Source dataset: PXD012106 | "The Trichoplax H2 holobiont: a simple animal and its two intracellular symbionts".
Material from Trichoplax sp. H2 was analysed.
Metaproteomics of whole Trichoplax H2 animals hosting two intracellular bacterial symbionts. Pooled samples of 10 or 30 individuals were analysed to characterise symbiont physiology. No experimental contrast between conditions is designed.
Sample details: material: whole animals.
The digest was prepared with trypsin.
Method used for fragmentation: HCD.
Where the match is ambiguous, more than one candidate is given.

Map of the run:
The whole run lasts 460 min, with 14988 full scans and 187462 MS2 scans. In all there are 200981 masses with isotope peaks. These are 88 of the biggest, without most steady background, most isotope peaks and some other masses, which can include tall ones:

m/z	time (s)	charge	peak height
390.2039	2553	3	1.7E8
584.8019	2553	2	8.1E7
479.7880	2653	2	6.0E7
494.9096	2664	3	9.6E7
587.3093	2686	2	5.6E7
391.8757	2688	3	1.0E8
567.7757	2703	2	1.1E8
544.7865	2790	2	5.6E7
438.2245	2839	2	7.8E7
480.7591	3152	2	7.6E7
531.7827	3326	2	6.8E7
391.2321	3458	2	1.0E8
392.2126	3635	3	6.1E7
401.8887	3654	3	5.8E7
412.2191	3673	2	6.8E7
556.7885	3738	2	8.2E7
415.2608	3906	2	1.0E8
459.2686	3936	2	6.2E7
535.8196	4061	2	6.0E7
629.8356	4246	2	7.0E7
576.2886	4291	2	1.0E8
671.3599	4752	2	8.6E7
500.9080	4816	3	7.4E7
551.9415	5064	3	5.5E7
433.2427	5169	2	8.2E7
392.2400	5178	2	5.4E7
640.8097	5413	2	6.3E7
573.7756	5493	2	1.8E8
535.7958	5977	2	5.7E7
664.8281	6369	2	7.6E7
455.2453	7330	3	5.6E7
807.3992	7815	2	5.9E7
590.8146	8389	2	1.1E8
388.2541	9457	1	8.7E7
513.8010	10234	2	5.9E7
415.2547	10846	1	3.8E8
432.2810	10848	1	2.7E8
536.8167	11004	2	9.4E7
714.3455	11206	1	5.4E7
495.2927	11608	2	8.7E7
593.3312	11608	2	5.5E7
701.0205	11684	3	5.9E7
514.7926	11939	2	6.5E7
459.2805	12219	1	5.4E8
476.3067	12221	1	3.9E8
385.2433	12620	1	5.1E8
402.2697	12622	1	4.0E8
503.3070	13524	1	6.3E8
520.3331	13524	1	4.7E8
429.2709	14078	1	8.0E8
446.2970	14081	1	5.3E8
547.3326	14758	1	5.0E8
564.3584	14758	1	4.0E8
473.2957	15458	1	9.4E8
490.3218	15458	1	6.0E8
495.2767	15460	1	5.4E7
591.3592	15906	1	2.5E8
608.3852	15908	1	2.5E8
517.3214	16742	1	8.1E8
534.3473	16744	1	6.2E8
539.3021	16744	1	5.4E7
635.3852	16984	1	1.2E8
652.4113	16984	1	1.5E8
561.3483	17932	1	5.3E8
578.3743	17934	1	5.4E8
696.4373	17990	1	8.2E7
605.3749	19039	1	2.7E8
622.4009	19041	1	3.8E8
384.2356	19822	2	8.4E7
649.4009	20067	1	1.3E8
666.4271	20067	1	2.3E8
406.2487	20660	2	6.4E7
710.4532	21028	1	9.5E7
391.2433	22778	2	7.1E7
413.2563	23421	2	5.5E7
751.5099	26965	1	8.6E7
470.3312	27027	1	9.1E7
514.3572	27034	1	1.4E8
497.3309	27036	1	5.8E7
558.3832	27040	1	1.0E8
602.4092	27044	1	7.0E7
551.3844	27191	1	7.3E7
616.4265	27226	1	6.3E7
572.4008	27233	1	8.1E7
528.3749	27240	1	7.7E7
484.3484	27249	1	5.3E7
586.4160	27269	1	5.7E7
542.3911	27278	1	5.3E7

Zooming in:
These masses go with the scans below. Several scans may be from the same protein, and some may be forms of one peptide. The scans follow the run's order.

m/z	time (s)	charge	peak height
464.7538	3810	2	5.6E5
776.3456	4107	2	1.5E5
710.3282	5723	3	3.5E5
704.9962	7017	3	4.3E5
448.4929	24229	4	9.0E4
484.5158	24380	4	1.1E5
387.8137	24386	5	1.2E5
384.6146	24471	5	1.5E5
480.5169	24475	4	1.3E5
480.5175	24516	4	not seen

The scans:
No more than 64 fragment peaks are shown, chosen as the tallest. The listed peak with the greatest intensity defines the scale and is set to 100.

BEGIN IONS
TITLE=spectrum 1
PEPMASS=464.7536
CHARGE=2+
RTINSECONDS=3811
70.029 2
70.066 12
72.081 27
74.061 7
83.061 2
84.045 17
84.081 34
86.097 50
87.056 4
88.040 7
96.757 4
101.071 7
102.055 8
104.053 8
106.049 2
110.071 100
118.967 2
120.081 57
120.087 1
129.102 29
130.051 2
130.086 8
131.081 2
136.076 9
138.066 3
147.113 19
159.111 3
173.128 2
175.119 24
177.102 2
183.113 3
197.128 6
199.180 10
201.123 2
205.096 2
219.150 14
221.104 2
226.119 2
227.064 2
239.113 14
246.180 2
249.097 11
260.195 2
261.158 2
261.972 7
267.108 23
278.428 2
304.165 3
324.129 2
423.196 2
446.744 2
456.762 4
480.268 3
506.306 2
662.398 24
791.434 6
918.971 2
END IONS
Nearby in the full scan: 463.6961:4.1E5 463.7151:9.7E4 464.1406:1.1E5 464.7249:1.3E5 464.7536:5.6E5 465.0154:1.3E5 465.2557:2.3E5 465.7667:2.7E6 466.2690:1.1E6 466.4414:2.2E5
Marked peaks: 175.119 [y1], 506.306 [y4], 662.398 [y6], 791.434 [y7], 267.108 [b2], 324.129 [b3], 423.196 [b4], 249.097 [b2-H2O], 239.113 [a2], 261.158 [int(FI)], 304.165 [int(GVF)], 72.081 [immonium V], 84.045 [immonium E-H2O], 86.097 [immonium L/I], 102.055 [immonium E], 110.071 [immonium H], 120.081 [immonium F]
Peptide candidates:
  HEGVFIAR 0.98

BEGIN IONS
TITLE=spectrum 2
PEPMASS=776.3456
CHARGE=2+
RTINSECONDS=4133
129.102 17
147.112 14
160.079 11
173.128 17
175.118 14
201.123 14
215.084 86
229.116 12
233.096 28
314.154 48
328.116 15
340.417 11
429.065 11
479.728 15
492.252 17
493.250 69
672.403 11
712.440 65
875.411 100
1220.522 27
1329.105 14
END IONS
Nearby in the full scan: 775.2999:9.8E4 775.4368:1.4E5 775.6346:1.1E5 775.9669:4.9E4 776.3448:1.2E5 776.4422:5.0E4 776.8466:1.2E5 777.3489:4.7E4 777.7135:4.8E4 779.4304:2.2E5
Marked peaks: 147.112 [y1], 875.411 [y8], 1220.522 [y11], 233.096 [b2], 129.102 [y1-H2O], 479.728 [y9-H2O++], 215.084 [b2-H2O], 314.154 [b3-H2O], 173.128 [int(TV-CO)], 201.123 [int(TV)]
Peptide candidates:
  MTVEDTPSGEEQTK 0.90

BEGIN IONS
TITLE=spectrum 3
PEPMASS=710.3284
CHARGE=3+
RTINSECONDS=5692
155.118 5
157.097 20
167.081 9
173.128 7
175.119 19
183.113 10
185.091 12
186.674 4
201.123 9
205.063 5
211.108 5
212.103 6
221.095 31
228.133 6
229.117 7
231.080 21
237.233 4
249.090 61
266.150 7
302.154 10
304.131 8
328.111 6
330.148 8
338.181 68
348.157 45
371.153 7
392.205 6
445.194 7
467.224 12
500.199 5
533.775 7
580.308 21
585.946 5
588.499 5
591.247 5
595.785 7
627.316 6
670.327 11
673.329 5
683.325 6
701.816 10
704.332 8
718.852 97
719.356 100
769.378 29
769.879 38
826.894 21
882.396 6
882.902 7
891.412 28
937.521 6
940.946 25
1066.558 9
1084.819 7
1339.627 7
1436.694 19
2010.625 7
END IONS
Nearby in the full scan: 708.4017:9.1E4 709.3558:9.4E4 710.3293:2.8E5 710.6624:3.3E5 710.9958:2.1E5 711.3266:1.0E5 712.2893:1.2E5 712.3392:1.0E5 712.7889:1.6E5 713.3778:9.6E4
Marked peaks: 175.119 [y1], 338.181 [y2], 467.224 [y3], 580.308 [y4], 1066.558 [y8], 533.775 [y8++], 670.327 [y11++], 1436.694 [y12], 718.852 [y12++], 769.378 [y13++], 826.894 [y14++], 891.412 [y15++], 940.946 [y16++], 249.090 [b2], 348.157 [b3], 882.396 [y15-H2O++], 882.902 [y15-NH3++], 185.091 [b2-CH4SO], 231.080 [b2-H2O], 330.148 [b3-H2O], 221.095 [a2], 704.332 [precursor-H2O+++], 173.128 [int(TV-CO)], 183.113 [int(TV-H2O)], 201.123 [int(TV)], 211.108 [int(VE-H2O)], 229.117 [int(VE)], 371.153 [int(PSGE)], 445.194 [int(TVED)], 500.199 [int(PSGEE)], 719.356 [y12++ isotope], 769.879 [y13++ isotope]
Peptide candidates:
  M[Oxidation]TVEDTPSGEEQTKIEYR 0.99

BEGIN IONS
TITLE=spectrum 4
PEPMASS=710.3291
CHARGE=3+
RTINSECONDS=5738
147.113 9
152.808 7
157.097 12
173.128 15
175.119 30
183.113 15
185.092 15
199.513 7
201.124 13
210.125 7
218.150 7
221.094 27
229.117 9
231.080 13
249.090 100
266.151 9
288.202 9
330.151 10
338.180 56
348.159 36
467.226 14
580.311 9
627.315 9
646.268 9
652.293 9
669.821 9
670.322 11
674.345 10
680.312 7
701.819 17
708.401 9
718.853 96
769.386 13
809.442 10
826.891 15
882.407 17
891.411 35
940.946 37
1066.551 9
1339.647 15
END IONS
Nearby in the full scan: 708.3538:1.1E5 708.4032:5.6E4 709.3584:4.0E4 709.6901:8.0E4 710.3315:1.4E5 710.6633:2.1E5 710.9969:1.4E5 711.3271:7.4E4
The same precursor as scan 3. The peaks in common include scan 3's y3, y4, y8, y11++, y12++, y14++, y15++ and y16++.
Marked peaks: 175.119 [y1], 338.180 [y2], 467.226 [y3], 580.311 [y4], 708.401 [y5], 809.442 [y6], 1066.551 [y8], 1339.647 [y11], 670.322 [y11++], 718.853 [y12++], 826.891 [y14++], 891.411 [y15++], 940.946 [y16++], 249.090 [b2], 348.159 [b3], 882.407 [y15-H2O++], 185.092 [b2-CH4SO], 231.080 [b2-H2O], 330.151 [b3-H2O], 221.094 [a2], 173.128 [int(TV-CO)], 183.113 [int(TV-H2O)], 201.124 [int(TV)], 229.117 [int(VE)]
Peptide candidates:
  M[Oxidation]TVEDTPSGEEQTKIEYR 0.99

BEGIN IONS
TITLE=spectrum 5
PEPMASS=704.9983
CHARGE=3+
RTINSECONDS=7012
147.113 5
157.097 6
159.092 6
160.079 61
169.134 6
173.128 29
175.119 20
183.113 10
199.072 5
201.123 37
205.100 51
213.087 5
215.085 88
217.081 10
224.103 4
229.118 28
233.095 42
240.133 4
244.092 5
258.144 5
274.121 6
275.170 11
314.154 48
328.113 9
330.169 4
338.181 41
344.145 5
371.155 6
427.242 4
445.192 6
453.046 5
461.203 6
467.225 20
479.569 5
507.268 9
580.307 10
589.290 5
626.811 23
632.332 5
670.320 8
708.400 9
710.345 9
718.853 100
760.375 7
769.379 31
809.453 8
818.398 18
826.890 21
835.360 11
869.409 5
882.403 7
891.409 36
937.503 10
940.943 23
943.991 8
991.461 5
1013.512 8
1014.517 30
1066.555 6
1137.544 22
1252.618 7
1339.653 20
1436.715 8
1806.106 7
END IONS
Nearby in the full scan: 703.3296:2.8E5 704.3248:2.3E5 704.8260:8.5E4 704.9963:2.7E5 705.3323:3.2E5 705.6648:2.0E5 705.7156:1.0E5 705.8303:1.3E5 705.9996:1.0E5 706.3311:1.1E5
Compared with scan 3, this peptide measures about 15.99 Da lighter. Recurring here: scan 3's y8, y11++, y12, y12++, y13++, y14++, y15++ and y16++. Shifted by that mass: scan 3's b2 to 233.095.
Marked peaks: 175.119 [y1], 338.181 [y2], 467.225 [y3], 580.307 [y4], 708.400 [y5], 809.453 [y6], 937.503 [y7], 1066.555 [y8], 1252.618 [y10], 626.811 [y10++], 1339.653 [y11], 670.320 [y11++], 1436.715 [y12], 718.853 [y12++], 769.379 [y13++], 826.890 [y14++], 891.409 [y15++], 940.943 [y16++], 991.461 [y17++], 233.095 [b2], 461.203 [b4], 589.290 [y9-H2O++], 710.345 [y12-NH3++], 760.375 [y13-H2O++], 882.403 [y15-H2O++], 215.085 [b2-H2O], 314.154 [b3-H2O], 205.100 [a2], 173.128 [int(TV-CO)], 183.113 [int(TV-H2O)], 199.072 [int(DT-H2O)], 201.123 [int(TV)], 217.081 [int(DT)], 229.118 [int(VE)], 344.145 [int(VED)], 371.155 [int(PSGE)], 445.192 [int(TVED)]
Peptide candidates:
  MTVEDTPSGEEQTKIEYR 0.99

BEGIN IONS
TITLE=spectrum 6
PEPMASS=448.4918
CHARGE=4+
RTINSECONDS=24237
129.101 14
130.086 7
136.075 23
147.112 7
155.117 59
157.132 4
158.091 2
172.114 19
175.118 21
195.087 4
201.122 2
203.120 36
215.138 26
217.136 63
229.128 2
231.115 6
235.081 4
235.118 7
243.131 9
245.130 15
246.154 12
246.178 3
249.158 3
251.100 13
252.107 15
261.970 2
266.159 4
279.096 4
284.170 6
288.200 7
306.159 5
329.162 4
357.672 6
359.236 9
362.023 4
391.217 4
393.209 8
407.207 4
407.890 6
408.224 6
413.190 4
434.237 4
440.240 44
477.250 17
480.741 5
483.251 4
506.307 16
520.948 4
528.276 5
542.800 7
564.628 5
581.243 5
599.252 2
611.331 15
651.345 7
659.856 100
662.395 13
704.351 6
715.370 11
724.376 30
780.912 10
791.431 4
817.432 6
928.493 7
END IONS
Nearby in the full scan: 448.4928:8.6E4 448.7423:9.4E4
Against scan 1, this peptide measures about 862.45 Da heavier. Recurring here: that scan's y1, y4, y6 and y7.
Marked peaks: 175.118 [y1], 246.154 [y2], 359.236 [y3], 506.307 [y4], 662.395 [y6], 791.431 [y7], 928.493 [y8], 542.800 [y9++], 611.331 [y10++], 407.890 [y10+++], 659.856 [y11++], 440.240 [y11+++], 724.376 [y12++], 483.251 [y12+++], 780.912 [y13++], 520.948 [y13+++], 564.628 [y14+++], 231.115 [b2], 158.091 [y1-NH3], 229.128 [y2-NH3], 651.345 [y11-NH3++], 715.370 [y12-H2O++], 203.120 [a2], 215.138 [int(IE-CO)], 217.136 [int(MI-CO)], 235.118 [int(PH)], 243.131 [int(IE)], 245.130 [int(MI)], 391.217 [int(PHR)], 528.276 [int(PHRH)], 408.224 [y10+++ isotope]
Peptide candidates:
  VMIEPHRHEGVFIAR 0.99

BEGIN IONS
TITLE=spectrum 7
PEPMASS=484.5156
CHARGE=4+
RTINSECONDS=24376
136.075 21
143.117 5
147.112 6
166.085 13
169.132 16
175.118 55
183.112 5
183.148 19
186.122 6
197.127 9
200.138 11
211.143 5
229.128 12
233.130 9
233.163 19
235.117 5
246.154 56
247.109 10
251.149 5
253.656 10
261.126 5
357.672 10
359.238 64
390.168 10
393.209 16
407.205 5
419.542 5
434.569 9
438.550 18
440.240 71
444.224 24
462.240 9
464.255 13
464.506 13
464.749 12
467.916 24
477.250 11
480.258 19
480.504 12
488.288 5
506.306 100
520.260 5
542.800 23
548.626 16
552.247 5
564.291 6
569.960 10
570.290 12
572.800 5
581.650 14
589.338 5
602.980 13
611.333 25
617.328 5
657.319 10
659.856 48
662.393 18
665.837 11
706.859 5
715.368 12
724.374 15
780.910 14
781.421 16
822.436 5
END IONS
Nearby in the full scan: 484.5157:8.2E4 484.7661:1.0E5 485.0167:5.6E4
Relative to scan 6, this peptide measures about 144.10 Da heavier. Recurring here: scan 6's y4, y6, y9++, y10++, y11++, y11+++, y12++ and y13++.
Marked peaks: 175.118 [y1], 246.154 [y2], 359.238 [y3], 506.306 [y4], 253.656 [y4++], 662.393 [y6], 464.749 [y8++], 542.800 [y9++], 611.333 [y10++], 659.856 [y11++], 440.240 [y11+++], 724.374 [y12++], 780.910 [y13++], 569.960 [y14+++], 602.980 [y15+++], 488.288 [b4], 617.328 [b5], 572.800 [b9++], 665.837 [b11++], 444.224 [b11+++], 715.368 [b12++], 477.250 [b12+++], 229.128 [y2-NH3], 211.143 [b2-NH3], 564.291 [b9-NH3++], 657.319 [b11-NH3++], 706.859 [b12-NH3++], 589.338 [a5], 480.258 [precursor-NH3++++], 233.130 [int(M[Oxidation]I-CO)], 235.117 [int(PH)], 247.109 [int(VM[Oxidation])], 261.126 [int(M[Oxidation]I)], 390.168 [int(M[Oxidation]IE)], 520.260 [int(EPHR)], 570.290 [y14+++ isotope]
Peptide candidates:
  KVM[Oxidation]IEPHRHEGVFIAR 0.99

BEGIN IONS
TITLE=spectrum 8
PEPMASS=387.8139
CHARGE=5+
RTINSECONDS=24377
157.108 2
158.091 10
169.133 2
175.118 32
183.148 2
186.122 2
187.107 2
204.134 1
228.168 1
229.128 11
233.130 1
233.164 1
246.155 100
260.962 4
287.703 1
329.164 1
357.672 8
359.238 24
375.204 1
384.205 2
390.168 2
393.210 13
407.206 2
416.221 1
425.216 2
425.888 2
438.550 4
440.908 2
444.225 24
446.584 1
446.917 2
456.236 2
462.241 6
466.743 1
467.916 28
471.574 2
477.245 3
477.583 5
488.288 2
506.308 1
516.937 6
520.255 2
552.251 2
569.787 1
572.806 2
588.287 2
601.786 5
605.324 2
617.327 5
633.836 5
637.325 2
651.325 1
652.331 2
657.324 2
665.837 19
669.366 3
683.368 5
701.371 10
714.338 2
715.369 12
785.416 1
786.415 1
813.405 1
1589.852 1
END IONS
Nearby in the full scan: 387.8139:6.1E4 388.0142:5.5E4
The same neutral mass as scan 7, at another charge and at about the same time. Recurring here: scan 7's b11++, b11+++, b12++, b12+++, y1, y2, y3 and y4.
Marked peaks: 175.118 [y1], 246.155 [y2], 359.238 [y3], 506.308 [y4], 228.168 [b2], 375.204 [b3], 488.288 [b4], 617.327 [b5], 572.806 [b9++], 637.325 [b10++], 425.216 [b10+++], 665.837 [b11++], 444.225 [b11+++], 715.369 [b12++], 477.245 [b12+++], 157.108 [y1-H2O], 158.091 [y1-NH3], 229.128 [y2-NH3], 456.236 [y8-NH3++], 657.324 [b11-NH3++], 384.205 [precursor-H2O^5], 390.168 [int(M[Oxidation]IE)], 714.338 [int(PHRHEG)]
Peptide candidates:
  KVM[Oxidation]IEPHRHEGVFIAR 0.99

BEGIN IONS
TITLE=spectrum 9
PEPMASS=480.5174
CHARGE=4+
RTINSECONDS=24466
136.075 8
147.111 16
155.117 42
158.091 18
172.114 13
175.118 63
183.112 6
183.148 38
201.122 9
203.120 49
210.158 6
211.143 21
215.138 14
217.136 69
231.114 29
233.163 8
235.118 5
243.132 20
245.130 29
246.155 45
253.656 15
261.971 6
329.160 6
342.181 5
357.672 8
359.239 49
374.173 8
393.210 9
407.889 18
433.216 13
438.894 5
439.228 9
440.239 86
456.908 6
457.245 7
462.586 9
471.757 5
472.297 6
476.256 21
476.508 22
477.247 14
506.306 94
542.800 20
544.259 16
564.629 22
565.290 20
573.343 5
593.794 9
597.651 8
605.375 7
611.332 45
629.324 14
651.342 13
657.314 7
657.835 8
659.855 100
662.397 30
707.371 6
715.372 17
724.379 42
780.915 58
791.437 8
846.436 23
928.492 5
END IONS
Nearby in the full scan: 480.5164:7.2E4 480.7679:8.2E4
Compared with scan 8, the neutral mass is about 15.99 Da lighter. The peaks in common include scan 8's y1, y2, y3 and y4. Moved by the same mass, divided by the ion's charge: that scan's b4 to 472.297, b10++ to 629.324, b11++ to 657.835, b11+++ to 438.894, b12++ to 707.371.
Marked peaks: 175.118 [y1], 246.155 [y2], 359.239 [y3], 506.306 [y4], 253.656 [y4++], 605.375 [y5], 662.397 [y6], 791.437 [y7], 928.492 [y8], 542.800 [y9++], 611.332 [y10++], 407.889 [y10+++], 659.855 [y11++], 440.239 [y11+++], 724.379 [y12++], 846.436 [y14++], 564.629 [y14+++], 597.651 [y15+++], 472.297 [b4], 629.324 [b10++], 657.835 [b11++], 438.894 [b11+++], 707.371 [b12++], 780.915 [b13++], 158.091 [y1-NH3], 651.342 [y11-NH3++], 715.372 [y12-H2O++], 210.158 [b2-H2O], 211.143 [b2-NH3], 342.181 [b3-NH3], 476.256 [precursor-NH3++++], 203.120 [int(VM-CO)], 215.138 [int(IE-CO)], 217.136 [int(MI-CO)], 231.114 [int(VM)], 235.118 [int(PH)], 243.132 [int(IE)], 245.130 [int(MI)], 374.173 [int(MIE)], 477.247 [int(IEPH)], 657.314 [int(PHRHE)], 476.508 [precursor-NH3++++ isotope]
Peptide candidates:
  KVMIEPHRHEGVFIAR 0.99

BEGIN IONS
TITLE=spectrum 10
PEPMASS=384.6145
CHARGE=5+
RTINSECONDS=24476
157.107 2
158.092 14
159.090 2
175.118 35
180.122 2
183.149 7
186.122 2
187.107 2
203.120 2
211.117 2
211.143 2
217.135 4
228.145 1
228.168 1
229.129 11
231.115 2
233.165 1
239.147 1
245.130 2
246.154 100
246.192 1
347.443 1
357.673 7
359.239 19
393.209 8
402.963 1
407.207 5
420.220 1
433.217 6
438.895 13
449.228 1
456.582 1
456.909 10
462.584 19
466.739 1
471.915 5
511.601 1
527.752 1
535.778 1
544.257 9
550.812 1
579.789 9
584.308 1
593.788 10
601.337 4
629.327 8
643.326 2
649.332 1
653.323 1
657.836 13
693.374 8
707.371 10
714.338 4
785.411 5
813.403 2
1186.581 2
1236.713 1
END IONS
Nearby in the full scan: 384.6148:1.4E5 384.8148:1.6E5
Same neutral mass as scan 9, at another charge and at about the same time. Recurring here: scan 9's b10++, b11++, b11+++, b12++, y1, y2 and y3.
Marked peaks: 175.118 [y1], 246.154 [y2], 359.239 [y3], 180.122 [y3++], 228.168 [b2], 601.337 [b5], 629.327 [b10++], 657.836 [b11++], 438.895 [b11+++], 707.371 [b12++], 471.915 [b12+++], 157.107 [y1-H2O], 158.092 [y1-NH3], 228.145 [y2-H2O], 229.129 [y2-NH3], 211.143 [b2-NH3], 584.308 [b5-NH3], 649.332 [b11-NH3++], 203.120 [int(VM-CO)], 217.135 [int(MI-CO)], 231.115 [int(VM)], 245.130 [int(MI)], 714.338 [int(PHRHEG)]
Peptide candidates:
  KVMIEPHRHEGVFIAR 0.99

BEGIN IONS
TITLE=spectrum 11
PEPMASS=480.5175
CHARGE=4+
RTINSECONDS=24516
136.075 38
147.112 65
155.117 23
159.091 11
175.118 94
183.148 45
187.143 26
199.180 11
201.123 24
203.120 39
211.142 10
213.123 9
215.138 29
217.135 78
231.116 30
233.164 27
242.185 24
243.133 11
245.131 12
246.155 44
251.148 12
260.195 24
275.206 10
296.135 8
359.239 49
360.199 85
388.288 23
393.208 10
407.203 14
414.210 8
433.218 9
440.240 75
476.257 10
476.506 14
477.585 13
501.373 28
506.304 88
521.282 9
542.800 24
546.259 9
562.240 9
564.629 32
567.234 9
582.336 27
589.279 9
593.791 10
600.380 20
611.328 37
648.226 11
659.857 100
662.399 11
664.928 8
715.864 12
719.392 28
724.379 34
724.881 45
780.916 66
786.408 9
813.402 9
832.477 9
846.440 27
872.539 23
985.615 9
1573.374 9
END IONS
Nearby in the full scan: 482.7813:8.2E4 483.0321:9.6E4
The same precursor as scan 9. Recurring here: scan 9's y6, y9++, y10++, y11++, y11+++, y12++, y14++ and y14+++.
Marked peaks: 175.118 [y1], 246.155 [y2], 359.239 [y3], 506.304 [y4], 662.399 [y6], 542.800 [y9++], 611.328 [y10++], 659.857 [y11++], 440.240 [y11+++], 724.379 [y12++], 846.440 [y14++], 564.629 [y14+++], 715.864 [y12-NH3++], 211.142 [b2-NH3], 476.257 [precursor-NH3++++], 203.120 [int(VM-CO)], 215.138 [int(IE-CO)], 217.135 [int(MI-CO)], 231.116 [int(VM)], 243.133 [int(IE)], 245.131 [int(MI)], 476.506 [precursor-NH3++++ isotope], 724.881 [y12++ isotope]
Peptide candidates:
  KVMIEPHRHEGVFIAR 0.99

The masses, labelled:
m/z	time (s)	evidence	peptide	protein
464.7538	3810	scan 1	HEGVFIAR	rRNA 2'-O-methyltransferase fibrillarin (B3S5V8)
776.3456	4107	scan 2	MTVEDTPSGEEQTK	rRNA 2'-O-methyltransferase fibrillarin (B3S5V8)
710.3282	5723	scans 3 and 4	M[Oxidation]TVEDTPSGEEQTKIEYR	rRNA 2'-O-methyltransferase fibrillarin (B3S5V8)
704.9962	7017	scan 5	MTVEDTPSGEEQTKIEYR	rRNA 2'-O-methyltransferase fibrillarin (B3S5V8)
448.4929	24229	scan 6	VMIEPHRHEGVFIAR	rRNA 2'-O-methyltransferase fibrillarin (B3S5V8)
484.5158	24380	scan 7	KVM[Oxidation]IEPHRHEGVFIAR	rRNA 2'-O-methyltransferase fibrillarin (B3S5V8)
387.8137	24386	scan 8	KVM[Oxidation]IEPHRHEGVFIAR	rRNA 2'-O-methyltransferase fibrillarin (B3S5V8)
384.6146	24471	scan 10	KVMIEPHRHEGVFIAR	rRNA 2'-O-methyltransferase fibrillarin (B3S5V8)
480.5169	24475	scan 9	KVMIEPHRHEGVFIAR	rRNA 2'-O-methyltransferase fibrillarin (B3S5V8)
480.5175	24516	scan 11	KVMIEPHRHEGVFIAR	rRNA 2'-O-methyltransferase fibrillarin (B3S5V8)

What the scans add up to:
- Scans 1, 2, 3, 4, 5, 6, 7, 8, 9, 10 and 11: 5 peptides of rRNA 2'-O-methyltransferase fibrillarin (TRIADDRAFT_64190, B3S5V8, Trichoplax adhaerens). These scans cover residues 73-88 and 111-128 of its 312 residues.